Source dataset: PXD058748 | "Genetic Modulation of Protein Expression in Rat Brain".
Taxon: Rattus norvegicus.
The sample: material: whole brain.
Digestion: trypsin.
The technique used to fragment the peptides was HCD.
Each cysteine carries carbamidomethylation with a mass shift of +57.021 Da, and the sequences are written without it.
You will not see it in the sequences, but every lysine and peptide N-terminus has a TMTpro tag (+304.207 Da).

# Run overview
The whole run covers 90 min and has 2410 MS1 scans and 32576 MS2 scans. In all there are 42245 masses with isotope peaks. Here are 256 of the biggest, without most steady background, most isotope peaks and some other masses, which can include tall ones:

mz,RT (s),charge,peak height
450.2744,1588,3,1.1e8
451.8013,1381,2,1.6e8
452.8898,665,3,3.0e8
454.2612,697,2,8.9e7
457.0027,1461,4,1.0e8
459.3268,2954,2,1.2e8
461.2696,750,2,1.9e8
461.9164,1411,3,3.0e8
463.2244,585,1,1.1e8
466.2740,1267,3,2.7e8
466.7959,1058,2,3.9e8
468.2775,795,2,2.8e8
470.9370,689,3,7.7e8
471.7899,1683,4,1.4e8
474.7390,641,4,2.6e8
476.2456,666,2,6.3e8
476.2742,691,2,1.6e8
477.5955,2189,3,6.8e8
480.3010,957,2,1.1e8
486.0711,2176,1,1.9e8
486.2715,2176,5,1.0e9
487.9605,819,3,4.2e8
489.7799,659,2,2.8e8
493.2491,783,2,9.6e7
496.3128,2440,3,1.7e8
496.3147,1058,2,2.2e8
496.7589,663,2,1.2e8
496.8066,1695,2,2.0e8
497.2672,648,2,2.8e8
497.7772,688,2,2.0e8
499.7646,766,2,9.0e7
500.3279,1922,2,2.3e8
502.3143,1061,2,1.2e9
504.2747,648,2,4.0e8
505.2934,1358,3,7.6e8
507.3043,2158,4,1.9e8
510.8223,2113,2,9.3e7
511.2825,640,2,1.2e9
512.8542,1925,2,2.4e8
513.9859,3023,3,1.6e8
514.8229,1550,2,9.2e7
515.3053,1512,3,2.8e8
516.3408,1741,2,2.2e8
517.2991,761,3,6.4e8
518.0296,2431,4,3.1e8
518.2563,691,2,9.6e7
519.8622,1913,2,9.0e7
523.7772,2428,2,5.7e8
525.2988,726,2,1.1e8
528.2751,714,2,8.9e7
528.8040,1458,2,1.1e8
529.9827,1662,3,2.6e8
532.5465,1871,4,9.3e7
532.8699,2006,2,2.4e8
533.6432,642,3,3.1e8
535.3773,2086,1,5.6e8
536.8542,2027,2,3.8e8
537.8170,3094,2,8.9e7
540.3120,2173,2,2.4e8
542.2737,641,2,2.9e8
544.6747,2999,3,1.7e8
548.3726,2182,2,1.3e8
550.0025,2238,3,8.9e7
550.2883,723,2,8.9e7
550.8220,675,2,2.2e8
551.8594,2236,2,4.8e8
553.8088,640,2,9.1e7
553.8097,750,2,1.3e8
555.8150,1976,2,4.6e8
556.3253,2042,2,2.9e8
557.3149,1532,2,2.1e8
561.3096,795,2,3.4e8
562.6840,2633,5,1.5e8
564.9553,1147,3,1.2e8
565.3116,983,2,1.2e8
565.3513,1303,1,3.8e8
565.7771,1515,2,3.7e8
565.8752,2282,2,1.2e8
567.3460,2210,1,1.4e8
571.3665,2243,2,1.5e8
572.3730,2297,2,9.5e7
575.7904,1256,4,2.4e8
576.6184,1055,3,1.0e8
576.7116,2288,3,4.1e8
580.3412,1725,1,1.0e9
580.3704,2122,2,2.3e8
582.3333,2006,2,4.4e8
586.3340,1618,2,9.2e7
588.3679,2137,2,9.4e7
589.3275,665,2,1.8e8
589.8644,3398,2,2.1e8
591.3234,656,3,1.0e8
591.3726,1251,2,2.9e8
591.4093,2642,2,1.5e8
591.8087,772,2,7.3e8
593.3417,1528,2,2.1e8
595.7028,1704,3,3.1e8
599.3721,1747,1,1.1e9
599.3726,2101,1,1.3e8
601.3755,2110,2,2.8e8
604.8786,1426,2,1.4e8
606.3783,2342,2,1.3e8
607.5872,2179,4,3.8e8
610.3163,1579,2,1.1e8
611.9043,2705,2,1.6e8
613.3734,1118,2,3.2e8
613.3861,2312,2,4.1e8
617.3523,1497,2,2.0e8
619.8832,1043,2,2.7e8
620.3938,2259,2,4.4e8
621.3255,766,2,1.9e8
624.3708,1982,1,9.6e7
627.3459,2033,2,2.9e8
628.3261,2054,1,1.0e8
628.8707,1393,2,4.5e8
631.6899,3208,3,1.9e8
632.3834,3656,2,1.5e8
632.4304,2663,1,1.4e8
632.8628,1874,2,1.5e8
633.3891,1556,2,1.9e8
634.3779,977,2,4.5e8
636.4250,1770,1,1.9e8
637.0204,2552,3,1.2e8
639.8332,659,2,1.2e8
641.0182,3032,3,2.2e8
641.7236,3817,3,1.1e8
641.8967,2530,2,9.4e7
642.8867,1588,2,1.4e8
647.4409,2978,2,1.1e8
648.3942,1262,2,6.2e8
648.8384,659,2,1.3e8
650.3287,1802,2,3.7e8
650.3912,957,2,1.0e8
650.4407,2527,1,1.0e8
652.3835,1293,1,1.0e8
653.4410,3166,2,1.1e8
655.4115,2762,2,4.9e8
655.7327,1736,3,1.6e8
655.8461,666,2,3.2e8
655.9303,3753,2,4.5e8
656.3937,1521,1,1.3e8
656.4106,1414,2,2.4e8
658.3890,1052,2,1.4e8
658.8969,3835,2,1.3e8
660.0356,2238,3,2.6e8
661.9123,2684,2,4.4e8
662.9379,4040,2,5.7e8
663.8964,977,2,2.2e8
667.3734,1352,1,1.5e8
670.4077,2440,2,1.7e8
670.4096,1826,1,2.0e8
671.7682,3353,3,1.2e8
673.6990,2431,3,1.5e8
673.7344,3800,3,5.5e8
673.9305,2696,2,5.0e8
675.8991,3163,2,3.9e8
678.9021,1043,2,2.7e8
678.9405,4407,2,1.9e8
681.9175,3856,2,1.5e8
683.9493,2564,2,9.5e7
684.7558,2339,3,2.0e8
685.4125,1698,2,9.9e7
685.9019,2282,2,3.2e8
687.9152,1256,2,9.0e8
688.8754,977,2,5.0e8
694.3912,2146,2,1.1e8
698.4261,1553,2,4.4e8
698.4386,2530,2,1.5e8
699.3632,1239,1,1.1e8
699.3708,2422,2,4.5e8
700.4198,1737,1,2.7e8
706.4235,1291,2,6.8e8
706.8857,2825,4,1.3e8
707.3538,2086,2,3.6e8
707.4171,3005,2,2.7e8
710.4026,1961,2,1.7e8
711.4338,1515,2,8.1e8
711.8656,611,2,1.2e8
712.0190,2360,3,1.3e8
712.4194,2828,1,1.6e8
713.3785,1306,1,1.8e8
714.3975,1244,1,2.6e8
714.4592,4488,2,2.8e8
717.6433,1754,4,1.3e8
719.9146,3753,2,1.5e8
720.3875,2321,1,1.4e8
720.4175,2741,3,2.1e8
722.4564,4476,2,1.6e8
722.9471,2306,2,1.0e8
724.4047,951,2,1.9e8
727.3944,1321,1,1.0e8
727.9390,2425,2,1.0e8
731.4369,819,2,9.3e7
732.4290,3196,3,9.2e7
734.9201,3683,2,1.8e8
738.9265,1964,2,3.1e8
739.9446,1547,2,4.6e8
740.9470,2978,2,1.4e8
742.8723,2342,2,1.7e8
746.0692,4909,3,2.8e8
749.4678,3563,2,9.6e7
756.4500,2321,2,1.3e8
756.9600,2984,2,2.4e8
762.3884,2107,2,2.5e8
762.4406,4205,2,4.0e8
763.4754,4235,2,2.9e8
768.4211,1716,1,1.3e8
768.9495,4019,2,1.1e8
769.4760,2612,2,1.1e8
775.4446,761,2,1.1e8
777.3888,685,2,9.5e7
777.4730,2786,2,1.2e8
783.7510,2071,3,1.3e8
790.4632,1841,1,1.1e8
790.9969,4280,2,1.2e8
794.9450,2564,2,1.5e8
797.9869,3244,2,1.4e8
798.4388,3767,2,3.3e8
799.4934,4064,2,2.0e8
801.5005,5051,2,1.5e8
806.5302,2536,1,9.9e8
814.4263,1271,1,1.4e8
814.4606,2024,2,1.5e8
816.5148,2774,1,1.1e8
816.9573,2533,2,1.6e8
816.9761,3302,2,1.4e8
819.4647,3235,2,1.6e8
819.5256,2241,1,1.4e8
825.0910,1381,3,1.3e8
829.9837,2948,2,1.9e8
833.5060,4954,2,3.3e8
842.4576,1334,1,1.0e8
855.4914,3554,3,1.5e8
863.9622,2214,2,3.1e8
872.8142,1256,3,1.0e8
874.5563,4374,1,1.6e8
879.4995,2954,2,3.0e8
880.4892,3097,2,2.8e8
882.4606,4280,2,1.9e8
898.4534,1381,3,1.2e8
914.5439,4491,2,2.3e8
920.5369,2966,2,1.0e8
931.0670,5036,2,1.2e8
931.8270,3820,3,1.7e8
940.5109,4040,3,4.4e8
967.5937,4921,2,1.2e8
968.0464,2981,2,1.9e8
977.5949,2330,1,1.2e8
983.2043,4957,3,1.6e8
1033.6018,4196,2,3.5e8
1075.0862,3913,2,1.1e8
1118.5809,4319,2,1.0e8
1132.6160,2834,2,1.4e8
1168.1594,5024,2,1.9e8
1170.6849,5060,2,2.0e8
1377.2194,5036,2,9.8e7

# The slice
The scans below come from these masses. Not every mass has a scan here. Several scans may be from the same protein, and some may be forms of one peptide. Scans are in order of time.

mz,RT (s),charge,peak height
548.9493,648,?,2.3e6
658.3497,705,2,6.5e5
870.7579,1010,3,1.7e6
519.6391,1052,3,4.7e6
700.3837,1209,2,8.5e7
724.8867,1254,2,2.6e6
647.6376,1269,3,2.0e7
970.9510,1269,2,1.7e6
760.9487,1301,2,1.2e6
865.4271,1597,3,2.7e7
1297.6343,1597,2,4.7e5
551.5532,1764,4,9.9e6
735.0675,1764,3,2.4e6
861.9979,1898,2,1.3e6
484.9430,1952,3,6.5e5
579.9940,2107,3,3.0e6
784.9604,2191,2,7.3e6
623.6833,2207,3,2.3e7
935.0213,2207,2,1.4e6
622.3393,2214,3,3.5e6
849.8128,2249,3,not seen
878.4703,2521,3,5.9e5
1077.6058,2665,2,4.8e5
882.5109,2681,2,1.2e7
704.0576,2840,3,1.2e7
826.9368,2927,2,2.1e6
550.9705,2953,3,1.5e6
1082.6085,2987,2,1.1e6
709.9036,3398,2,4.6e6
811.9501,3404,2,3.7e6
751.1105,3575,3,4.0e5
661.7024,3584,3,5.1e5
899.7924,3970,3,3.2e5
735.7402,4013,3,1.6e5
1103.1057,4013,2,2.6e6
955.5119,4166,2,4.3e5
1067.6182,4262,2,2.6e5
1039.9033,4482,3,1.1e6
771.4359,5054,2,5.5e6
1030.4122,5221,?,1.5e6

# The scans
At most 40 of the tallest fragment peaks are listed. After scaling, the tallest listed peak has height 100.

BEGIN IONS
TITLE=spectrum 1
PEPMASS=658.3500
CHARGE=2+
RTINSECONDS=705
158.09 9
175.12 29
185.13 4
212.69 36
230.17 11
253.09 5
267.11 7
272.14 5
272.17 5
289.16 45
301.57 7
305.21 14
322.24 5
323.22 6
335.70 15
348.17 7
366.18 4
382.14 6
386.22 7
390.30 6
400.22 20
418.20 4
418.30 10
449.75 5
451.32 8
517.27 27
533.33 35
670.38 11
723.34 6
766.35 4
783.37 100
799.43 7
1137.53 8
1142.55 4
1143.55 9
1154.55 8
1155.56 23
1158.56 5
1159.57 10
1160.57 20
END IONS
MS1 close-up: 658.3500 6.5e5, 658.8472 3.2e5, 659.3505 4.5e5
Leading candidate: LDHEVEGGR
Reliability: very strong, 99%
Protein: Dedicator of cyto-kinesis 1 (Dock1, A0ABK0LYE1)
Marked peaks: y1-17 158.09 | y1 175.12 | int DH 253.09 | int HE 267.11 | y3-17 272.14 | y3 289.16 | whole tag 305.21 | int HEV-18 348.17 | int HEV 366.18 | int DHE 382.14 | a1 390.30 | b4^2+ 400.22 | y4 418.20 | b1 418.30 | b5^2+ 449.75 | y5 517.27 | b2 533.33 | b3 670.38 | y7-17 766.35 | y7 783.37 | b4 799.43

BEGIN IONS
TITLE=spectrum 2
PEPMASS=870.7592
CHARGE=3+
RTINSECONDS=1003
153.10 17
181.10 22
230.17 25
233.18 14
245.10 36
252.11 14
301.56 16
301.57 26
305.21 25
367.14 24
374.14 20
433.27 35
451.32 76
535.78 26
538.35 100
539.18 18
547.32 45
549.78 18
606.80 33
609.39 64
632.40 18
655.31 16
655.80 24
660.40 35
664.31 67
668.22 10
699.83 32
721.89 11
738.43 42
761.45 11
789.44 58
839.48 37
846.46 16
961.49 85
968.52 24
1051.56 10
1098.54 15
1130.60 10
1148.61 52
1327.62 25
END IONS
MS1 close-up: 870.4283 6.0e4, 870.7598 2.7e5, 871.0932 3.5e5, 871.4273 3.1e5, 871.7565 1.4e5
Leading candidate: QNLEGDHNDAPM(+15.99)ETEASK
Reliability: very strong, 99%
Protein: Heat shock 70 kDa protein 4L (Hspa4l, F7F2F3)
Marked peaks: int PM(+15.99) 245.10 | int HN 252.11 | whole tag 305.21 | int DHN 367.14 | int PM(+15.99)E 374.14 | b1 433.27 | y1 451.32 | y2 538.35 | b2 547.32 | b7^2+ 549.78 | b8^2+ 606.80 | y3 609.39 | a3 632.40 | b9-18^2+ 655.31 | b9-17^2+ 655.80 | b3 660.40 | b9^2+ 664.31 | b10^2+ 699.83 | y4 738.43 | a4 761.45 | b4 789.44 | y5 839.48 | b5 846.46 | b6 961.49 | y6 968.52 | y7-64 1051.56 | b7 1098.54 | y8-64 1148.61 | b9 1327.62

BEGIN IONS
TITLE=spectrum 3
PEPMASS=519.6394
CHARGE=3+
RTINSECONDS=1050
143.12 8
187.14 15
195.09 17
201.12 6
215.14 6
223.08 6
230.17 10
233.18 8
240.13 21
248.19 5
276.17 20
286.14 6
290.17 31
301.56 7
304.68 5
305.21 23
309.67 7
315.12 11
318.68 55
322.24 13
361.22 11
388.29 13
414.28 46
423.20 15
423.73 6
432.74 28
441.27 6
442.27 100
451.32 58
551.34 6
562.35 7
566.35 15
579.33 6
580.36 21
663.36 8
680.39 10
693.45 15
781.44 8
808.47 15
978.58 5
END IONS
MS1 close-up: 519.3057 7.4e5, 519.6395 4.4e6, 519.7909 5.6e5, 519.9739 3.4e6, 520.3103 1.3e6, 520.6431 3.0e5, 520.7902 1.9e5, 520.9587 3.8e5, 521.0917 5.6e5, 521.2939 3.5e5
Leading candidate: ETTLDIEK
Reliability: very strong, 99%
Protein: Nucleic acid binding protein (A0ABK0LCU1)
Marked peaks: whole tag 305.21 | y1 451.32 | y2-18 562.35 | y2 580.36 | y3 693.45 | y4 808.47

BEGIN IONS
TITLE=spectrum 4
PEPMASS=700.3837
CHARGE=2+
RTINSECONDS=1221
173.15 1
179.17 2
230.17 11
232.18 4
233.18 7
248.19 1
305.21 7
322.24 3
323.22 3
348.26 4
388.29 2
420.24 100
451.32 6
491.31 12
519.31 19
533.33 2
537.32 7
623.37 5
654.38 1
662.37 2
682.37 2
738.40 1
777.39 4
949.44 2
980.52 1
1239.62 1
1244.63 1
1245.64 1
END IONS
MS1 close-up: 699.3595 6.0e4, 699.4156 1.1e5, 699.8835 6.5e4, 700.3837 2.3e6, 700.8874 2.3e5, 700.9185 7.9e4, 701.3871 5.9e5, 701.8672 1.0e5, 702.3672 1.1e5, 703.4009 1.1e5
Leading candidate: DIEDGDK
Reliability: moderate, 80%
Protein: Cullin-4B (Cul4b, A6JMK5), if the peptide is right
Marked peaks: whole tag 305.21 | b1 420.24 | y1 451.32 | b2 533.33 | y3 623.37 | b3 662.37 | y4 738.40 | b4 777.39 | b6 949.44 | y6 980.52

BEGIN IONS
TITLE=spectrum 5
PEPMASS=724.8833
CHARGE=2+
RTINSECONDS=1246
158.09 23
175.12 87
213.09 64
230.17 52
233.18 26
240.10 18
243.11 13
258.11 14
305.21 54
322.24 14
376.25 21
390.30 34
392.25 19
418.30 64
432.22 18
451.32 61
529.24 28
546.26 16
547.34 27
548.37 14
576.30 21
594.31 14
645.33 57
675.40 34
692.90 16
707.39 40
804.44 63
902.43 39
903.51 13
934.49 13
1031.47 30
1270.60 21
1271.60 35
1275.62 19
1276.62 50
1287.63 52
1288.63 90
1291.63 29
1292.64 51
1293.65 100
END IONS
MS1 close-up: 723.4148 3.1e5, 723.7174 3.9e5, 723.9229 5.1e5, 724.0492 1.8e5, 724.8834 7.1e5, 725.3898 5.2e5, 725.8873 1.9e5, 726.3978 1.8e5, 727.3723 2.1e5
Leading candidate: LEQEVNQER
Reliability: strong, 90%
Protein: Breakpoint cluster region protein (Bcr, F1LXF1)
Marked peaks: y1-17 158.09 | y1 175.12 | whole tag 305.21 | a1 390.30 | b1 418.30 | y3 432.22 | y4-17 529.24 | y4 546.26 | b2 547.34 | y5 645.33 | b3 675.40 | b4 804.44 | y7 902.43 | b5 903.51 | y8 1031.47

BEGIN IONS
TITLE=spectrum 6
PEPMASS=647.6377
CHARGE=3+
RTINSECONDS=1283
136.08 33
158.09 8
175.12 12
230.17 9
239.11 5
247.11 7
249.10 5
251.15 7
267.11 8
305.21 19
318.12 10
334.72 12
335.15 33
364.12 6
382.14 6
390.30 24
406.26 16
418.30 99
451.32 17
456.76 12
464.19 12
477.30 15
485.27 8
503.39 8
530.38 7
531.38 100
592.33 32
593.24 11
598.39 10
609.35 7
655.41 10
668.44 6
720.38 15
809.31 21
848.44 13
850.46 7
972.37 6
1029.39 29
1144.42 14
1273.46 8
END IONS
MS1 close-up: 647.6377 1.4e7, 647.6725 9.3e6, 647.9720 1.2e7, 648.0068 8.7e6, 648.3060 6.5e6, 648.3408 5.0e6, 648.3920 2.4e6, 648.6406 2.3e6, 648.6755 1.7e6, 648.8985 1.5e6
Leading candidate: IIHEDGYSEEECR
Reliability: very strong, 99%
Protein: Guanine nucleotide-binding protein G(i) subunit alpha-2 (Gnai2, P04897)
Marked peaks: Imm-Y 136.08 | y1-17 158.09 | y1 175.12 | int HE-28 239.11 | int HE-18 249.10 | int IH 251.15 | int HE 267.11 | whole tag 305.21 | y2-17 318.12 | b3^2+ 334.72 | y2 335.15 | int HED-18 364.12 | int HED 382.14 | a1 390.30 | b1 418.30 | b5^2+ 456.76 | y3 464.19 | b6^2+ 485.27 | a2 503.39 | b2 531.38 | y4 593.24 | b3 668.44 | y6 809.31 | y7 972.37 | y8 1029.39 | y9 1144.42 | y10 1273.46

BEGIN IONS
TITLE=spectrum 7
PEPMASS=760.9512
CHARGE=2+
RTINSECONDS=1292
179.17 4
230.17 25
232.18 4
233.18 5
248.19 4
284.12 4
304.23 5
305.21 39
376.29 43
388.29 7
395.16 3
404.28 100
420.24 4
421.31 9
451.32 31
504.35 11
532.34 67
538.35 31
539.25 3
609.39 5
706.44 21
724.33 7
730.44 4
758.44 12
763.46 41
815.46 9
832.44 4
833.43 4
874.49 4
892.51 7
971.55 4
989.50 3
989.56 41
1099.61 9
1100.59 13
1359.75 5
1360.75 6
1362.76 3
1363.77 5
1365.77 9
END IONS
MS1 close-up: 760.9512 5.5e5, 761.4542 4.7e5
Leading candidate: VQPEGPASK
Reliability: very strong, 99%
Protein: Erbin (Erbin, A0A8I6AE43)
Marked peaks: int PEG 284.12 | whole tag 305.21 | a1 376.29 | b1 404.28 | y1 451.32 | a2 504.35 | b2 532.34 | y2 538.35 | int PEGPAS 539.25 | y3 609.39 | y4 706.44 | a4 730.44 | b4 758.44 | y5 763.46 | b5 815.46 | y6-18 874.49 | y6 892.51 | y7-18 971.55 | y7 989.56 | y8-18 1099.61 | y8-17 1100.59

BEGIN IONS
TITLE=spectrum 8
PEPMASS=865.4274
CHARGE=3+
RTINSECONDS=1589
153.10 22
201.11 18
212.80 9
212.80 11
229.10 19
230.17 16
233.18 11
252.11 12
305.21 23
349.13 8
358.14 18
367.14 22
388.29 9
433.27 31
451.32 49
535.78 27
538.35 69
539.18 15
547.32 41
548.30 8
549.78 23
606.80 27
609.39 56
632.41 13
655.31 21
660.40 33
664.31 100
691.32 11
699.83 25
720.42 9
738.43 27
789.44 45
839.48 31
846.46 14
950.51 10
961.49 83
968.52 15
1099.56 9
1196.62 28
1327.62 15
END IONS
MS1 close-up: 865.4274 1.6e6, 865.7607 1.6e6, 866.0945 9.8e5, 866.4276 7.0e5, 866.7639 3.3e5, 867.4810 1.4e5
Against scan 2, the neutral mass is about 16.00 Da lighter. Shared peaks include that scan's b9^2+, b10^2+, y1, y2, y3, y4, y5 and y6.
Leading candidate: QNLEGDHNDAPMETEASK
Reliability: very strong, 99%
Protein: Heat shock 70 kDa protein 4L (Hspa4l, F7F2F3)
Marked peaks: int PM-28 201.11 | int PM 229.10 | int HN 252.11 | whole tag 305.21 | int PME 358.14 | int DHN 367.14 | b1 433.27 | y1 451.32 | y2 538.35 | b2 547.32 | b7^2+ 549.78 | b8^2+ 606.80 | y3 609.39 | a3 632.41 | b9-18^2+ 655.31 | b3 660.40 | b9^2+ 664.31 | b10-17^2+ 691.32 | b10^2+ 699.83 | y4-18 720.42 | y4 738.43 | b4 789.44 | y5 839.48 | b5 846.46 | y6-18 950.51 | b6 961.49 | y6 968.52 | y7 1099.56 | y8 1196.62 | b9 1327.62

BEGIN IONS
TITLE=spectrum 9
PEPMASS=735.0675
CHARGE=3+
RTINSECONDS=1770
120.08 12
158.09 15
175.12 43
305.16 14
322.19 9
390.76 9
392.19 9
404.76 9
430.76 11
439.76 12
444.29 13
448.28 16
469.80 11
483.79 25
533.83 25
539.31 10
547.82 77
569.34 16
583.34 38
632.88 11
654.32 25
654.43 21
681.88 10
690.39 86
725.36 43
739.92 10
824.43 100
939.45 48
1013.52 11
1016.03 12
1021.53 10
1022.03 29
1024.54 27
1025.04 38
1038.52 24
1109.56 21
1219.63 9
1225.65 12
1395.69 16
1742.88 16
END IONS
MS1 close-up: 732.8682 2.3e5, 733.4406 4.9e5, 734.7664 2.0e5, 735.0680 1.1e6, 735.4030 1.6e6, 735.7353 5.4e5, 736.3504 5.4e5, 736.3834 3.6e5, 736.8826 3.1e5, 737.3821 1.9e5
Leading candidate: RPLHSAQAVDVASASSFR
Reliability: very strong, 99%
Protein: Aminopeptidase B (Rnpep, O09175)
Marked peaks: Imm-F 120.08 | y1-17 158.09 | y1 175.12 | y2-17 305.16 | y2 322.19 | y3-17 392.19 | b4^2+ 404.76 | b5-17^2+ 439.76 | b5^2+ 448.28 | b6^2+ 483.79 | b7-17^2+ 539.31 | b7^2+ 547.82 | b8^2+ 583.34 | b9^2+ 632.88 | y6 654.32 | b3-17 654.43 | b10-17^2+ 681.88 | b10^2+ 690.39 | y7 725.36 | b11^2+ 739.92 | y8 824.43 | y9 939.45 | y10 1038.52 | y11 1109.56 | y14 1395.69 | y17 1742.88

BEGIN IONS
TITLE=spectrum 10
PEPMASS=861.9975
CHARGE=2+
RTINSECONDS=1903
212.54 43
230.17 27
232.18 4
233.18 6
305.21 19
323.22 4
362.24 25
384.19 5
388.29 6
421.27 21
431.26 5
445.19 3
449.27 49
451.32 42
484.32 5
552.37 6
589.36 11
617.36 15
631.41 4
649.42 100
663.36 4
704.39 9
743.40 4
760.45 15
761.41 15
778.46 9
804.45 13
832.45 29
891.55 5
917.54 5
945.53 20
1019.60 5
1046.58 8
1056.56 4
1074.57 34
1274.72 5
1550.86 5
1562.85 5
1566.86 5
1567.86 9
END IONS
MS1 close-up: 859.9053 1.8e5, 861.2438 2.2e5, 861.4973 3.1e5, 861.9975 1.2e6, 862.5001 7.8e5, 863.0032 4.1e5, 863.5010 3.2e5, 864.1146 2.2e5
Leading candidate: GSPASGALEPTK
Reliability: very strong, 99%
Protein: Breakpoint cluster region protein (Bcr, F1LXF1)
Marked peaks: whole tag 305.21 | b1 362.24 | int PASGA 384.19 | a2 421.27 | b2-18 431.26 | b2 449.27 | y1 451.32 | y2 552.37 | a4 589.36 | b4 617.36 | y3-18 631.41 | y3 649.42 | b5 704.39 | b6-18 743.40 | y4-18 760.45 | b6 761.41 | y4 778.46 | a7 804.45 | b7 832.45 | y5 891.55 | a8 917.54 | b8 945.53 | y7 1019.60 | a9 1046.58 | b9-18 1056.56 | b9 1074.57 | y10 1274.72

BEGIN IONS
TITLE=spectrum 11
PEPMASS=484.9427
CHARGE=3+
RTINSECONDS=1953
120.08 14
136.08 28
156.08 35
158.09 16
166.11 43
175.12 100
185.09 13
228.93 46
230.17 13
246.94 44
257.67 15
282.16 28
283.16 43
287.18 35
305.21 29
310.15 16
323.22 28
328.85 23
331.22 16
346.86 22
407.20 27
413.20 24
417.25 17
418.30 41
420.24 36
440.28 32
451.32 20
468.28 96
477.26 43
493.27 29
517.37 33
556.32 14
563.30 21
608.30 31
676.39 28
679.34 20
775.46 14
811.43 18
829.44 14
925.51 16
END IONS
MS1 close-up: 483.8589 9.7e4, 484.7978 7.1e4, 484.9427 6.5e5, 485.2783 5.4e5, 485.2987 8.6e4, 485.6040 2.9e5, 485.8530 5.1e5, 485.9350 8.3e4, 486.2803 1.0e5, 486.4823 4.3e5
Leading candidate: YPSLDLERR
Reliability: very strong, 98%
Protein: Heterochromatin protein 1-binding protein 3 (Hp1bp3, Q6P747)
Marked peaks: Imm-Y 136.08 | y1-17 158.09 | y2^2+ 166.11 | y1 175.12 | y4^2+ 287.18 | whole tag 305.21 | y2 331.22 | int PSLD 413.20 | a1 440.28 | b1 468.28 | y8^2+ 493.27 | y4-17 556.32

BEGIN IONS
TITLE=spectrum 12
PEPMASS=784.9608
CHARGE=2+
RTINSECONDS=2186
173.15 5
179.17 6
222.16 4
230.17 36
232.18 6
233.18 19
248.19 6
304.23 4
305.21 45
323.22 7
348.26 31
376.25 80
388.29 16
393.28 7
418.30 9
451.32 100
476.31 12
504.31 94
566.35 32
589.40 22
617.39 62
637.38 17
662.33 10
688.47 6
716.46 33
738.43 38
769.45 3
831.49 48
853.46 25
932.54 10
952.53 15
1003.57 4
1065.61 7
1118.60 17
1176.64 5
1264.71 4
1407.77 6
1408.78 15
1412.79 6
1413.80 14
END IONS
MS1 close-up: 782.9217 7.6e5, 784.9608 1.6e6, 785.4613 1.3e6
Leading candidate: AQLVDTADK
Reliability: very strong, 99%
Protein: Spectrin beta chain (LOC314251, A6HCB4)
Marked peaks: whole tag 305.21 | a1 348.26 | b1 376.25 | y1 451.32 | a2 476.31 | b2 504.31 | y2 566.35 | a3 589.40 | b3 617.39 | y3 637.38 | a4 688.47 | b4 716.46 | y4 738.43 | b5 831.49 | y5 853.46 | b6 932.54 | y6 952.53 | b7 1003.57 | y7 1065.61 | b8 1118.60 | y8-17 1176.64

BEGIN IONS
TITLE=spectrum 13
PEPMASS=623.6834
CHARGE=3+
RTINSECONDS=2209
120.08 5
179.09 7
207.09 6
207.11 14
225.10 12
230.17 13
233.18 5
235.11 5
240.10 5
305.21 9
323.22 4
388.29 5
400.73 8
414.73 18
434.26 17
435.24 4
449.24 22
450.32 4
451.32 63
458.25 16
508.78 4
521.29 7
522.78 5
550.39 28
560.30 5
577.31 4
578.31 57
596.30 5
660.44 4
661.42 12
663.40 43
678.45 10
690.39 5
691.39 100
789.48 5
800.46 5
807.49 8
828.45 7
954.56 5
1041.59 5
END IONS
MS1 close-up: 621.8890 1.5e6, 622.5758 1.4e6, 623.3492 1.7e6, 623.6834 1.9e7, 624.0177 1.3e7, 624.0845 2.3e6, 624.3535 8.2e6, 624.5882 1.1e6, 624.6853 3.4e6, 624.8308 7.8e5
Leading candidate: ESGLHSFEQVK
Reliability: very strong, 99%
Protein: Long-chain-fatty-acid--CoA ligase 6 (Acsl6, P33124)
Marked peaks: Imm-F 120.08 | int HS-18 207.09 | int SF-28 207.11 | int HS 225.10 | int SF 235.11 | whole tag 305.21 | b5^2+ 414.73 | b1 434.26 | b6-18^2+ 449.24 | y1 451.32 | b6^2+ 458.25 | b2 521.29 | b7-18^2+ 522.78 | y2 550.39 | b3-18 560.30 | b3 578.31 | b8^2+ 596.30 | y3-18 660.44 | y3-17 661.42 | a4 663.40 | y3 678.45 | b4 691.39 | y4-18 789.48 | a5 800.46 | y4 807.49 | b5 828.45 | y5 954.56 | y6 1041.59

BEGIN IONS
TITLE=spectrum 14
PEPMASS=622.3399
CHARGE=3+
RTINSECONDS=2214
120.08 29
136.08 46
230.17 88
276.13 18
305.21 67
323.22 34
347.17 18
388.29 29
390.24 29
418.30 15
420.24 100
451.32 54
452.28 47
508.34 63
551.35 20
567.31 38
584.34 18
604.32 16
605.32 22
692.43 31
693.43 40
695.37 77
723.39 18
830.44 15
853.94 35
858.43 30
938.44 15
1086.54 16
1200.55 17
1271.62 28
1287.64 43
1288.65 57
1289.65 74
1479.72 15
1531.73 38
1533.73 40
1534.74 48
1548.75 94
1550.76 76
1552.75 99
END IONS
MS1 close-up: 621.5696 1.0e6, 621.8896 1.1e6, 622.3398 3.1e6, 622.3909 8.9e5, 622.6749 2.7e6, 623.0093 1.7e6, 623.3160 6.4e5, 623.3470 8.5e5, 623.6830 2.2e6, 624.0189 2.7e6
Leading candidate: DFQYIDRDGK
Reliability: very strong, 99%
Protein: Epsin 2 (Epn2, F1LQ45) (or a close relative)
Marked peaks: Imm-F 120.08 | Imm-Y 136.08 | whole tag 305.21 | y4^2+ 390.24 | b1 420.24 | y1 451.32 | y2 508.34 | b2 567.31 | b3 695.37 | y9^2+ 723.39 | a4 830.44 | b4 858.43 | b6 1086.54

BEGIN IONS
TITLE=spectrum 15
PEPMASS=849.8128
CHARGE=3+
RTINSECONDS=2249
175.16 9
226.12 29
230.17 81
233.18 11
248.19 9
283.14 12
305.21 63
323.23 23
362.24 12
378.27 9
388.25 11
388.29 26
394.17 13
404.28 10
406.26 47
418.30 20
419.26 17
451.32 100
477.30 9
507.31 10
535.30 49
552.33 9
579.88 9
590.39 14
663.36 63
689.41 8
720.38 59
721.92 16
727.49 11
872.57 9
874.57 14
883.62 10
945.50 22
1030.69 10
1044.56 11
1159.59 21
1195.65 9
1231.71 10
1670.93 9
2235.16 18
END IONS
Leading candidate: TEQGPQVDETQFKK
Reliability: very strong, 99%
Protein: Aldehyde dehydrogenase, mitochondrial (Aldh2, P11884)
Marked peaks: int PQ 226.12 | int QGP 283.14 | whole tag 305.21 | a1 378.27 | b1 406.26 | y1 451.32 | a2 507.31 | b2 535.30 | y4^2+ 579.88 | b3 663.36 | b4 720.38 | y2 883.62 | b6 945.50 | y3 1030.69 | b7 1044.56 | b8 1159.59

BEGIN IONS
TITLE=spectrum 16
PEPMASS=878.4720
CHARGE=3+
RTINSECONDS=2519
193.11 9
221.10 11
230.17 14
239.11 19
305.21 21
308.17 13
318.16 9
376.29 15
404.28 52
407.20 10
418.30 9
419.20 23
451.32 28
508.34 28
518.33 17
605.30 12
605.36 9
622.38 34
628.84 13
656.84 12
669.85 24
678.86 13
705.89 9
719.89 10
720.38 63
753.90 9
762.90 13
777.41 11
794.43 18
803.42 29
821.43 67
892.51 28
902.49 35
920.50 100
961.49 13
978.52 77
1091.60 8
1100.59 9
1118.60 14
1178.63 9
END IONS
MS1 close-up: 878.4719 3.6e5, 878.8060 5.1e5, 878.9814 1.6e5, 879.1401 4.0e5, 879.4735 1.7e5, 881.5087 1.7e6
Leading candidate: VNSDTVPTHTVSLPSGDNGK
Reliability: very strong, 99%
Protein: Teneurin transmembrane protein 3 (Tenm3, A0ABK0M886)
Marked peaks: int TH-18 221.10 | int TH 239.11 | whole tag 305.21 | a1 376.29 | b1 404.28 | y1 451.32 | y2 508.34 | b2 518.33 | b3 605.36 | y3 622.38 | b10-18^2+ 669.85 | b10^2+ 678.86 | b4 720.38 | b12-18^2+ 762.90 | y5-17 777.41 | y5 794.43 | b5-18 803.42 | b5 821.43 | a6 892.51 | b6-18 902.49 | b6 920.50 | y7-17 961.49 | y7 978.52 | y8 1091.60 | b8-18 1100.59 | b8 1118.60 | y9 1178.63

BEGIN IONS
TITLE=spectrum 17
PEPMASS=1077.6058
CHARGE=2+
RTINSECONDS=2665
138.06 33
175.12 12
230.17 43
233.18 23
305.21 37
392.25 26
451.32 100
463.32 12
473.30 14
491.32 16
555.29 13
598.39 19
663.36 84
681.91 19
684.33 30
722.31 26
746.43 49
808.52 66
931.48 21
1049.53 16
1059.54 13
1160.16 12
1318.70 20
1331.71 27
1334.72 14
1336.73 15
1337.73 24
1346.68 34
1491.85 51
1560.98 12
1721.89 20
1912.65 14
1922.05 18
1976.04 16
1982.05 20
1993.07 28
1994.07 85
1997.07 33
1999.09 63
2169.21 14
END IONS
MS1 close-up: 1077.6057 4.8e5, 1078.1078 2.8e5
Leading candidate: SVGDERPATEPLFK
Reliability: very strong, 99%
Protein: Spectrin beta chain (LOC314251, A6HCB4)
Marked peaks: whole tag 305.21 | b1 392.25 | y1 451.32 | a2 463.32 | b2-18 473.30 | b2 491.32 | y2 598.39 | b4 663.36 | y9^2+ 681.91 | y10^2+ 746.43 | y4 808.52 | b6-17 931.48 | a10 1318.70 | b10 1346.68 | y10 1491.85

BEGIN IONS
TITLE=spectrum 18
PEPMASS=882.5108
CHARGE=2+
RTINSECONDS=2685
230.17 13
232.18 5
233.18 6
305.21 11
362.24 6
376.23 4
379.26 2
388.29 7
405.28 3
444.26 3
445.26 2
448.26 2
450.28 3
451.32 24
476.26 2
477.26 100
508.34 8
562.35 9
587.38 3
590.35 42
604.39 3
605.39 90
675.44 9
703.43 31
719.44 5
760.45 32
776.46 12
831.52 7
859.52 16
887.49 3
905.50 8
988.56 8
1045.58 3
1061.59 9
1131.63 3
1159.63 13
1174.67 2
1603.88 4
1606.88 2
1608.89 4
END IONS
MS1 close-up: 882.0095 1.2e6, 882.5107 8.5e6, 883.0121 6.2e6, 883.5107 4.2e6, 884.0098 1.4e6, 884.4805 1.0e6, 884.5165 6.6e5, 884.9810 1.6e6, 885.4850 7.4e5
Leading candidate: GDIIGVEGNPGK
Reliability: very strong, 99%
Protein: Lysine--tRNA ligase (Kars1, Q5XIM7)
Marked peaks: whole tag 305.21 | b1 362.24 | y1 451.32 | b2 477.26 | y2 508.34 | a3 562.35 | y3-18 587.38 | b3 590.35 | y3 605.39 | a4 675.44 | b4 703.43 | y4 719.44 | b5 760.45 | y5 776.46 | a6 831.52 | b6 859.52 | y6-18 887.49 | y6 905.50 | b7 988.56 | b8 1045.58 | y8 1061.59 | a9 1131.63 | b9 1159.63 | y9 1174.67

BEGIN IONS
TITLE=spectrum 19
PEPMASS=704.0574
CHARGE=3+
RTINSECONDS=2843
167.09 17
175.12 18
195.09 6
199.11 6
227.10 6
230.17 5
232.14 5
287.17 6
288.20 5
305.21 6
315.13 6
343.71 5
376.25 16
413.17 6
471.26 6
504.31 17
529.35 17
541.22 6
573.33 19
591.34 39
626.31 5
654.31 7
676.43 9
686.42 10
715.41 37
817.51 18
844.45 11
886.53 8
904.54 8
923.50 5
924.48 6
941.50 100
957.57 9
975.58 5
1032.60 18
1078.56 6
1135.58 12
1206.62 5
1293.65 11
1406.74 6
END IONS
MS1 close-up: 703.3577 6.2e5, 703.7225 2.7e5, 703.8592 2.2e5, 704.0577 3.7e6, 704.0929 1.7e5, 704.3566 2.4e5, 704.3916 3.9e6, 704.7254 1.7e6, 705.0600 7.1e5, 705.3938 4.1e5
Leading candidate: AQSLLSAGHPEGEQIIR
Reliability: very strong, 99%
Protein: Spectrin beta chain (LOC314251, A6HCB4)
Marked peaks: int GH-28 167.09 | y1 175.12 | int GH 195.09 | int PE-28 199.11 | int PE 227.10 | y2 288.20 | whole tag 305.21 | int GEQ 315.13 | b1 376.25 | int PEGE 413.17 | y8^2+ 471.26 | b2 504.31 | y4 529.35 | int PEGEQ 541.22 | b3-18 573.33 | b3 591.34 | int PEGEQI 654.31 | b4-18 686.42 | y6 715.41 | b5 817.51 | y7 844.45 | b6-18 886.53 | b6 904.54 | y8-18 923.50 | y8-17 924.48 | y8 941.50 | b7-18 957.57 | b7 975.58 | b8 1032.60 | y9 1078.56 | y10 1135.58 | y11 1206.62 | y12 1293.65 | y13 1406.74

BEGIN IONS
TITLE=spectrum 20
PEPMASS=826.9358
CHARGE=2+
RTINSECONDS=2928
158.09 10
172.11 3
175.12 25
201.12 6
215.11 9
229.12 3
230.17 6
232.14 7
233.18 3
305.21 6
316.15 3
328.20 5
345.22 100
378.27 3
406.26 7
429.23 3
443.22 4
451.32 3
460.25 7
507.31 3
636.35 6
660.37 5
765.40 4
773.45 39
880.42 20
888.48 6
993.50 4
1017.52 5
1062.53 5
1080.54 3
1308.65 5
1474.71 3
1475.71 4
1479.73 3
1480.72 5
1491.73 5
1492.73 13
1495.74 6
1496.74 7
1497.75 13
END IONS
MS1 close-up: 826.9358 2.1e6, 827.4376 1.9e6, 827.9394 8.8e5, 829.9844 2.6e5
Leading candidate: TTEEDLSIDIGR
Reliability: very strong, 99%
Protein: Very low-density lipoprotein receptor (Vldlr, P98166)
Marked peaks: y1-17 158.09 | y1 175.12 | int LS 201.12 | y2-17 215.11 | int DL 229.12 | y2 232.14 | whole tag 305.21 | int DLS 316.15 | y3-17 328.20 | y3 345.22 | a1 378.27 | b1 406.26 | int DLSI 429.23 | y4-17 443.22 | y4 460.25 | b2 507.31 | b3 636.35 | y6 660.37 | b4 765.40 | y7 773.45 | b5 880.42 | y8 888.48 | b6 993.50 | y9 1017.52 | b7-18 1062.53 | b7 1080.54 | b9 1308.65

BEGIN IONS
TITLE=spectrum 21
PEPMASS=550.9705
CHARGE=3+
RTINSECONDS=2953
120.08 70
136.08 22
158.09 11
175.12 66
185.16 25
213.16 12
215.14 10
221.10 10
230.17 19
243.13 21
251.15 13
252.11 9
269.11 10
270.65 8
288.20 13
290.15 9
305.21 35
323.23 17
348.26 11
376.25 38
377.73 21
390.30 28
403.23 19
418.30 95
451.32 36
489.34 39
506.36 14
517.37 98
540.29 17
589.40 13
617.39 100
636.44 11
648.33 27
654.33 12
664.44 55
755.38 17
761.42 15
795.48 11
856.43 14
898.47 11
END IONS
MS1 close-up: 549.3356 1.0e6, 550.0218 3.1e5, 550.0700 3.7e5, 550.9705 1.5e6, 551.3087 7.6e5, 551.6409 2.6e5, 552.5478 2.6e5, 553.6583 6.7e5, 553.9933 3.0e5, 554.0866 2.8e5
Leading candidate: IVFMTTNHIDR
Reliability: very strong, 99%
Protein: Mitochondrial chaperone BCS1 (Bcs1l, A6JVV4)
Marked peaks: Imm-F 120.08 | y1-17 158.09 | y1 175.12 | int HI 251.15 | int NH 252.11 | y4^2+ 270.65 | y2 290.15 | whole tag 305.21 | a1 390.30 | y3 403.23 | b1 418.30 | b2 517.37 | y4 540.29 | a3 636.44 | y5 654.33 | b3 664.44 | y6 755.38 | b4 795.48 | y7 856.43

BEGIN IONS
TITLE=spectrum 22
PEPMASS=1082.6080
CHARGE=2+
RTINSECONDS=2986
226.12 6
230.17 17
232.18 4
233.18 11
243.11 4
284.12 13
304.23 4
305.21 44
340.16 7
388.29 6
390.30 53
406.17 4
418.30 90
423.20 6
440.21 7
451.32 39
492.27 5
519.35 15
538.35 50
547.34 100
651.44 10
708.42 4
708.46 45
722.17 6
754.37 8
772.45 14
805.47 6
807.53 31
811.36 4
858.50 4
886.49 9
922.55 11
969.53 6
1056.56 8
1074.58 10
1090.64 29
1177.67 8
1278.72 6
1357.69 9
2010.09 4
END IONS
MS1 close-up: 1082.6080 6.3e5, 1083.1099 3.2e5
Leading candidate: IEPQNTSPADVGISK
Reliability: very strong, 99%
Protein: Erbin (Erbin, A0A8I6AE43)
Marked peaks: int PQ 226.12 | int QN 243.11 | int PAD 284.12 | whole tag 305.21 | int PQN 340.16 | a1 390.30 | b1 418.30 | int PADVG 440.21 | y1 451.32 | a2 519.35 | y2 538.35 | b2 547.34 | y3 651.44 | y4 708.46 | b4 772.45 | y5 807.53 | a5 858.50 | b5 886.49 | y6 922.55 | b6-18 969.53 | b7-18 1056.56 | b7 1074.58 | y8 1090.64 | y9 1177.67 | y10 1278.72 | b10 1357.69

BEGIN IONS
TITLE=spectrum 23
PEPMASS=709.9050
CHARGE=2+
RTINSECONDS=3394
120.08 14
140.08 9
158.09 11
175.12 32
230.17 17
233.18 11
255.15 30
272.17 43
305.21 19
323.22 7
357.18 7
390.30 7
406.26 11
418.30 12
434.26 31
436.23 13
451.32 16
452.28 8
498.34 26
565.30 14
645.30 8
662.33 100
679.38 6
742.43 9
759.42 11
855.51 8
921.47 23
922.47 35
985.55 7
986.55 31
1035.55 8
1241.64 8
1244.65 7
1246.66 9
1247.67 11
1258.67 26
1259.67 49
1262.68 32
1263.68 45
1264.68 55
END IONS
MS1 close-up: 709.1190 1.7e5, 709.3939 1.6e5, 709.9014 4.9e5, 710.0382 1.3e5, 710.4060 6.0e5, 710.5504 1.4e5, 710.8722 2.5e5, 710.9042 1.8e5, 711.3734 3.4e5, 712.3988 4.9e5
Leading candidate: EMLGGEIIPR
Reliability: very strong, 99%
Protein: DNA damage-binding protein 1 (Ddb1, Q9ESW0)
Marked peaks: y1-17 158.09 | y1 175.12 | y2-17 255.15 | y2 272.17 | whole tag 305.21 | int LGGE 357.18 | a1 406.26 | b1 434.26 | y4 498.34 | b2 565.30 | b6 921.47 | y9 985.55

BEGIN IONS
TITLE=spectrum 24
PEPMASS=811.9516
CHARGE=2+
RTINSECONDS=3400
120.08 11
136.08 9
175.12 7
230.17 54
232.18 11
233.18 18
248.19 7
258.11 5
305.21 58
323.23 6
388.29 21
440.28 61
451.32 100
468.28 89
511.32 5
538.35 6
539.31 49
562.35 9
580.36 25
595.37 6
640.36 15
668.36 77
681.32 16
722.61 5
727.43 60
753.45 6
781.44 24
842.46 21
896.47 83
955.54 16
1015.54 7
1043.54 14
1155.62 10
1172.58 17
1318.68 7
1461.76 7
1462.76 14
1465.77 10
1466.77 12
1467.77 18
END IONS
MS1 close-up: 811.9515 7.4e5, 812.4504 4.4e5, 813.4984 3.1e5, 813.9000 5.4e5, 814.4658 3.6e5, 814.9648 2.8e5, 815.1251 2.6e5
Leading candidate: YAELDFEK
Reliability: very strong, 99%
Protein: Adhesion G protein-coupled receptor B1 (Adgrb1, C0HL12)
Marked peaks: Imm-F 120.08 | Imm-Y 136.08 | whole tag 305.21 | a1 440.28 | y1 451.32 | b1 468.28 | a2 511.32 | b2 539.31 | y2-18 562.35 | y2 580.36 | a3 640.36 | b3 668.36 | y3 727.43 | a4 753.45 | b4 781.44 | y4 842.46 | b5 896.47 | y5 955.54 | a6 1015.54 | b6 1043.54 | y7 1155.62 | b7 1172.58

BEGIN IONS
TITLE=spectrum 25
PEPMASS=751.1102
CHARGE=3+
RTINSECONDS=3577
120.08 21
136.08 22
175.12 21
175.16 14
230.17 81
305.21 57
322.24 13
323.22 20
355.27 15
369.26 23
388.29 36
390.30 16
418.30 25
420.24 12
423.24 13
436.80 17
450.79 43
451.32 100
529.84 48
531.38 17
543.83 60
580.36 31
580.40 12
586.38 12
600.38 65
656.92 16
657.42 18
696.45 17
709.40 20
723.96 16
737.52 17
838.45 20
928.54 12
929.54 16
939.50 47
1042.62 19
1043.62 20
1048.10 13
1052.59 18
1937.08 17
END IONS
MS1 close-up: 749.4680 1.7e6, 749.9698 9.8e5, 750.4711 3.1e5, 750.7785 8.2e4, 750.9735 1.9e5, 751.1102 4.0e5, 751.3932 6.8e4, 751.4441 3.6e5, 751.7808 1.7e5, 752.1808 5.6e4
Leading candidate: KYWLITEEEK
Reliability: very strong, 99%
Protein: F-box only protein 3 (Fbxo3, D4ABP9)
Marked peaks: Imm-Y 136.08 | whole tag 305.21 | b1^2+ 369.26 | b2^2+ 450.79 | y1 451.32 | b3^2+ 543.83 | y2 580.36 | b4^2+ 600.38 | b5^2+ 656.92 | b5^2+ isotope 657.42 | y3 709.40 | b1 737.52 | y4 838.45 | y5 939.50 | y6 1052.59

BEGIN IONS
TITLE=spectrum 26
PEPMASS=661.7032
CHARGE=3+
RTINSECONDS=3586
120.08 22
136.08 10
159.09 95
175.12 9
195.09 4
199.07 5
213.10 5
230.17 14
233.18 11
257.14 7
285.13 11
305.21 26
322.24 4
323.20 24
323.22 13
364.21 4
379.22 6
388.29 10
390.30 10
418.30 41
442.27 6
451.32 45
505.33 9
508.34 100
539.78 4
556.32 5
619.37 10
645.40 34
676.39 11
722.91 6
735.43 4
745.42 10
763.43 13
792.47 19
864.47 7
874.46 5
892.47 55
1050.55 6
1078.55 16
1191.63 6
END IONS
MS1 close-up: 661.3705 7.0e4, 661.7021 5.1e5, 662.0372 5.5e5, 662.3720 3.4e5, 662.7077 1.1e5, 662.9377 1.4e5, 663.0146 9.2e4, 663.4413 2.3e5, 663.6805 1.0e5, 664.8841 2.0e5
Leading candidate: LSNGSEWLFHGK
Reliability: very strong, 99%
Protein: Spectrin beta chain (LOC314251, A6HCB4)
Marked peaks: Imm-F 120.08 | Imm-W 159.09 | int HG 195.09 | int FH-28 257.14 | int FH 285.13 | whole tag 305.21 | y3^2+ 323.20 | a1 390.30 | b1 418.30 | y1 451.32 | b2 505.33 | y2 508.34 | b3 619.37 | y3 645.40 | b4 676.39 | a5 735.43 | b5-18 745.42 | b5 763.43 | y4 792.47 | a6 864.47 | b6-18 874.46 | b6 892.47 | a7 1050.55 | b7 1078.55 | b8 1191.63

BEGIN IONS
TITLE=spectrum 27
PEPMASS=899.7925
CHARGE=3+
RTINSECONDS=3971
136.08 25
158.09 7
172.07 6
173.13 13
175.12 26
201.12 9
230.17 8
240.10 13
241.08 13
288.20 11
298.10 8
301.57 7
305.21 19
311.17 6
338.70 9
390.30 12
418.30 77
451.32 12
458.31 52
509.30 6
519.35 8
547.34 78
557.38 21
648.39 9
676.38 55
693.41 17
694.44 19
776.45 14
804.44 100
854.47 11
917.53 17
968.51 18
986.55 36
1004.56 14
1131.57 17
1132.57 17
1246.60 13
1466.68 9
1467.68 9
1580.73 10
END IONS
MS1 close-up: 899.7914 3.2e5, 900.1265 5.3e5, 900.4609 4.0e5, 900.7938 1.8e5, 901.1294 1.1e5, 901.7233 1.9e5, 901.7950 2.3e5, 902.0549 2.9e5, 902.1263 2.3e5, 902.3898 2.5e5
Leading candidate: LEEQLSINGYDYNCHVGLIR
Reliability: very strong, 99%
Protein: Spliceosome associated factor 3, U4/U6 recycling protein (Sart3, D3ZAS8)
Marked peaks: Imm-Y 136.08 | y1-17 158.09 | int NG 172.07 | int LS-28 173.13 | y1 175.12 | int LS 201.12 | y2 288.20 | int CH 298.10 | whole tag 305.21 | a1 390.30 | b1 418.30 | y4 458.31 | a2 519.35 | b2 547.34 | y5 557.38 | a3 648.39 | b3 676.38 | y6 694.44 | a4 776.45 | b4 804.44 | y7 854.47 | b5 917.53 | y8 968.51 | b6-18 986.55 | b6 1004.56 | y9 1131.57 | y9 isotope 1132.57 | y10 1246.60 | y12 1466.68 | y12 isotope 1467.68 | y13 1580.73

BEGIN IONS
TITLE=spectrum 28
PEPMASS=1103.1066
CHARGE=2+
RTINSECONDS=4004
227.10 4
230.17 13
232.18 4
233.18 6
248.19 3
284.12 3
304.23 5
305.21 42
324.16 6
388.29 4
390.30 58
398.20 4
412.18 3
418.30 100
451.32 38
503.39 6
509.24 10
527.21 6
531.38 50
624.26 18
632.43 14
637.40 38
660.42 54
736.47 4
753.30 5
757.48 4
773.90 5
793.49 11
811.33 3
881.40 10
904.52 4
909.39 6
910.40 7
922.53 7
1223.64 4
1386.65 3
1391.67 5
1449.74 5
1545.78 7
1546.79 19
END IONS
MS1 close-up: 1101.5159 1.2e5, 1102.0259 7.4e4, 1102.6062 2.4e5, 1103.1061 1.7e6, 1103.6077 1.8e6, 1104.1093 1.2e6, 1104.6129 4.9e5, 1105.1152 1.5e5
Leading candidate: ILEPPEGQDEGVWK
Reliability: very strong, 99%
Protein: MOB-like protein phocein (Mob4, Q9QYW3)
Marked peaks: int EP 227.10 | int PEG 284.12 | whole tag 305.21 | int EPP 324.16 | a1 390.30 | int PEGQ 412.18 | b1 418.30 | y1 451.32 | a2 503.39 | int PPEGQ 509.24 | int PEGQD 527.21 | b2 531.38 | int PPEGQD 624.26 | a3 632.43 | y2 637.40 | b3 660.42 | y3 736.47 | b4 757.48 | y4 793.49 | y5-18 904.52 | y5 922.53 | y11 1545.78

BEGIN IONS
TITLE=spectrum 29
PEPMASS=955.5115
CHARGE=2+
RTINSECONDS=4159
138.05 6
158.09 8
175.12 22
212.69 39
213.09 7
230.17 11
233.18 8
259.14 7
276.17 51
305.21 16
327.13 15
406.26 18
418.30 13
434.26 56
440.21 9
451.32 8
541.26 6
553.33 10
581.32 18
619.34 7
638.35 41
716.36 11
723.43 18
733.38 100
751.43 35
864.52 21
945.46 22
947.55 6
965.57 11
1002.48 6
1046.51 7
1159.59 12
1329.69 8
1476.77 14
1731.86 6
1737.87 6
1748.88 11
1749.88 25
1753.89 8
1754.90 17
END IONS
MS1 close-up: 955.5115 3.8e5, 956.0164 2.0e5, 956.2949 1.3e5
Leading candidate: EFGILTPDNLTETR
Reliability: very strong, 99%
Protein: Ac2-233 (Igtp, Q7TPJ1)
Marked peaks: y1-17 158.09 | y1 175.12 | int PD 213.09 | y2-17 259.14 | y2 276.17 | whole tag 305.21 | int PDN 327.13 | a1 406.26 | b1 434.26 | int PDNL 440.21 | int PDNLT 541.26 | a2 553.33 | b2 581.32 | y5 619.34 | b3 638.35 | y6-17 716.36 | a4 723.43 | y6 733.38 | b4 751.43 | b5 864.52 | y8 945.46 | b6-18 947.55 | b6 965.57 | y9 1046.51 | y10 1159.59 | y12 1329.69 | y13 1476.77

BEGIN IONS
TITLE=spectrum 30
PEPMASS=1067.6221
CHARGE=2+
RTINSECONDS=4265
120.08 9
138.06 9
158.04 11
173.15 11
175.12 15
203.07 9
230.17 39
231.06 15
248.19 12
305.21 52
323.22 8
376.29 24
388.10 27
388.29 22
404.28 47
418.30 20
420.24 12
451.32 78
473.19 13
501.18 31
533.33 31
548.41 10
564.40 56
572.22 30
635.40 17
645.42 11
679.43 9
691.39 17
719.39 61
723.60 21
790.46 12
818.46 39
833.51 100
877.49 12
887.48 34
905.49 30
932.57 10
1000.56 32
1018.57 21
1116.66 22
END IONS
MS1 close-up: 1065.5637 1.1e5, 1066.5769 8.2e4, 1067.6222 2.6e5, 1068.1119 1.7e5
Leading candidate: VEGEVSLPSVPGDLK
Reliability: strong, 90%
Protein: AHNAK nucleoprotein 2 (Ahnak2, A0A8I6AAE1)
Marked peaks: whole tag 305.21 | a1 376.29 | b1 404.28 | y1 451.32 | b2 533.33 | y2 564.40 | y3 679.43 | a4 691.39 | b4 719.39 | a5 790.46 | b5 818.46 | y5 833.51 | a6 877.49 | b6-18 887.48 | b6 905.49 | y6 932.57 | b7-18 1000.56 | b7 1018.57 | y8 1116.66

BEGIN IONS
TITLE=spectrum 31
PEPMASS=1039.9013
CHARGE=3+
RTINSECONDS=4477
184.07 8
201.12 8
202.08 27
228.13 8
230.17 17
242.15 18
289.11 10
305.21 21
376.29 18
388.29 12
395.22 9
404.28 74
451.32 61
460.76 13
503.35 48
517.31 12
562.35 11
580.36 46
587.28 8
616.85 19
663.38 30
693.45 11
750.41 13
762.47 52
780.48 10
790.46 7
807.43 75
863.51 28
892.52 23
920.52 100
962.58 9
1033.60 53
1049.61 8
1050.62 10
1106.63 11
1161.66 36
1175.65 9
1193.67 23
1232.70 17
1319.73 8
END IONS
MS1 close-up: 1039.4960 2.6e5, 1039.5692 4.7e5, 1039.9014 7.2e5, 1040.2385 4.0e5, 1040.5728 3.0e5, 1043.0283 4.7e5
Leading candidate: VVCSGLLQASNSNLISGSVM(+15.99)SIEK
Reliability: very strong, 99%
Protein: Prenylcysteine oxidase 1 (Pcyox1, Q99ML5)
Marked peaks: int SN-18 184.07 | int IS 201.12 | int SN 202.08 | int NL 228.13 | int LQ 242.15 | int SNS 289.11 | whole tag 305.21 | a1 376.29 | b1 404.28 | y1 451.32 | b2 503.35 | y2-18 562.35 | y2 580.36 | b3 663.38 | y3 693.45 | b4 750.41 | y4-18 762.47 | y4 780.48 | b5 807.43 | y5-64 863.51 | a6 892.52 | b6 920.52 | y6-64 962.58 | b7 1033.60 | y7-64 1049.61 | y7-64 isotope 1050.62 | y8-64 1106.63 | b8 1161.66 | y9-64 1193.67 | b9 1232.70 | b10 1319.73

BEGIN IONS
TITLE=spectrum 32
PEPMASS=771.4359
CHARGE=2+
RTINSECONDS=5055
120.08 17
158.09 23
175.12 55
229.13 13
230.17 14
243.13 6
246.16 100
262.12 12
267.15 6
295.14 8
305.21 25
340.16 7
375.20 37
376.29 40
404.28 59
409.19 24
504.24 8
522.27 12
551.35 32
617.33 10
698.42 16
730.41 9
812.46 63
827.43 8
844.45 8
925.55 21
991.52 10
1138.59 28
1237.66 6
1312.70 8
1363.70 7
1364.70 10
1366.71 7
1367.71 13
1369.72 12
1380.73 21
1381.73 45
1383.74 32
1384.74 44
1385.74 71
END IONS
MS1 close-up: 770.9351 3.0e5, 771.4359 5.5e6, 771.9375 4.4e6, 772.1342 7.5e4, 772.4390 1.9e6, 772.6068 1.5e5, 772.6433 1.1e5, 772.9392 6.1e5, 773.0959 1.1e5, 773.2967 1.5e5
Leading candidate: VFFNILEEAR
Reliability: very strong, 99%
Protein: Mitochondrial chaperone BCS1 (Bcs1l, A6JVV4)
Marked peaks: Imm-F 120.08 | y1-17 158.09 | y1 175.12 | y2-17 229.13 | int LE 243.13 | y2 246.16 | int FN 262.12 | int FF-28 267.15 | int FF 295.14 | whole tag 305.21 | y3 375.20 | a1 376.29 | b1 404.28 | int FFN 409.19 | y4 504.24 | int FFNI 522.27 | b2 551.35 | y5 617.33 | b3 698.42 | y6 730.41 | b4 812.46 | y7-17 827.43 | y7 844.45 | b5 925.55 | y8 991.52 | y9 1138.59

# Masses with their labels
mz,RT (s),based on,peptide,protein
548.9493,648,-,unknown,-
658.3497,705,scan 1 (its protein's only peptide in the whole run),LDHEVEGGR,Dock1 (rests on one peptide)
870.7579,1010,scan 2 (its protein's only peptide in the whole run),QNLEGDHNDAPM(+15.99)ETEASK,Hspa4l (rests on one peptide)
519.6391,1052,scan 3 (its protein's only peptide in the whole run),ETTLDIEK,Nucleic acid binding protein (A0ABK0LCU1) (rests on one peptide)
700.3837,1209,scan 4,DIEDGDK (uncertain),"Cul4b, if the peptide is right"
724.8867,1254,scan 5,LEQEVNQER,Bcr
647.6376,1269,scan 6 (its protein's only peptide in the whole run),IIHEDGYSEEECR,Gnai2 (rests on one peptide)
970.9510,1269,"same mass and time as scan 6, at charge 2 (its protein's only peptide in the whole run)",IIHEDGYSEEECR,Gnai2 (rests on one peptide)
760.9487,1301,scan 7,VQPEGPASK,Erbin
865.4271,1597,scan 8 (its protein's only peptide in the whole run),QNLEGDHNDAPMETEASK,Hspa4l (rests on one peptide)
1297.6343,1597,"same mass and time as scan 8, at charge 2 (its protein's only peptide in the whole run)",QNLEGDHNDAPMETEASK,Hspa4l (rests on one peptide)
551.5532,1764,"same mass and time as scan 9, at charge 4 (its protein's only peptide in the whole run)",RPLHSAQAVDVASASSFR,Rnpep (rests on one peptide)
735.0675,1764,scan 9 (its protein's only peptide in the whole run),RPLHSAQAVDVASASSFR,Rnpep (rests on one peptide)
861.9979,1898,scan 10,GSPASGALEPTK,Bcr
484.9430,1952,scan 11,YPSLDLERR,Hp1bp3
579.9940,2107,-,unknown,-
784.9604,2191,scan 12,AQLVDTADK,Spectrin beta chain (A6HCB4)
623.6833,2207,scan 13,ESGLHSFEQVK,Acsl6
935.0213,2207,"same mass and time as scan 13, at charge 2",ESGLHSFEQVK,Acsl6
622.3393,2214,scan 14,DFQYIDRDGK,Epn2 (or a close relative)
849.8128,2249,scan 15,TEQGPQVDETQFKK,Aldh2
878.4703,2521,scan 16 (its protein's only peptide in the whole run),VNSDTVPTHTVSLPSGDNGK,Tenm3 (rests on one peptide)
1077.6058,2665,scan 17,SVGDERPATEPLFK,Spectrin beta chain (A6HCB4)
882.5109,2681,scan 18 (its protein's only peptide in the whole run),GDIIGVEGNPGK,Kars1 (rests on one peptide)
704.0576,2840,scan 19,AQSLLSAGHPEGEQIIR,Spectrin beta chain (A6HCB4)
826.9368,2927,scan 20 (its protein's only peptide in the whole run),TTEEDLSIDIGR,Vldlr (rests on one peptide)
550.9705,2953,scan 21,IVFMTTNHIDR,Bcs1l
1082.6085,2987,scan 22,IEPQNTSPADVGISK,Erbin
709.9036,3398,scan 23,EMLGGEIIPR,Ddb1
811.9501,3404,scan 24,YAELDFEK,Adgrb1
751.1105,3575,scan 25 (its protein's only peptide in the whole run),KYWLITEEEK,Fbxo3 (rests on one peptide)
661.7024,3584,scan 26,LSNGSEWLFHGK,Spectrin beta chain (A6HCB4)
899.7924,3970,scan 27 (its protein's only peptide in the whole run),LEEQLSINGYDYNCHVGLIR,Sart3 (rests on one peptide)
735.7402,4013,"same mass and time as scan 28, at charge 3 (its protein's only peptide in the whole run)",ILEPPEGQDEGVWK,Mob4 (rests on one peptide)
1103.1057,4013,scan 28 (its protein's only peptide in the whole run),ILEPPEGQDEGVWK,Mob4 (rests on one peptide)
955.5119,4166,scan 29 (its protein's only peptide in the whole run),EFGILTPDNLTETR,Igtp (rests on one peptide)
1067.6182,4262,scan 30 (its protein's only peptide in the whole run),VEGEVSLPSVPGDLK,Ahnak2 (rests on one peptide)
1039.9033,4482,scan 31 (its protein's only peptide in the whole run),VVCSGLLQASNSNLISGSVM(+15.99)SIEK,Pcyox1 (rests on one peptide)
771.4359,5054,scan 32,VFFNILEEAR,Bcs1l
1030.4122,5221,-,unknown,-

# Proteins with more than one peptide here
- Scans 5 and 10: 2 peptides of Breakpoint cluster region protein (Bcr, F1LXF1). These scans cover residues 45-53 and 474-485 of its 1270 residues.
- Scans 7 and 22: 2 peptides of Erbin (Erbin, A0A8I6AE43). These scans cover residues 833-847 and 1398-1406 of its 1451 residues.
- Scans 12, 17, 19 and 26: 4 peptides of Spectrin beta chain (LOC314251, A6HCB4). These scans cover residues 1657-1673, 1907-1915, 2160-2173 and 2279-2290 of its 2347 residues.
- Scans 21 and 32: 2 peptides of Mitochondrial chaperone BCS1 (Bcs1l, A6JVV4). These scans cover residues 146-155 and 326-336 of its 418 residues.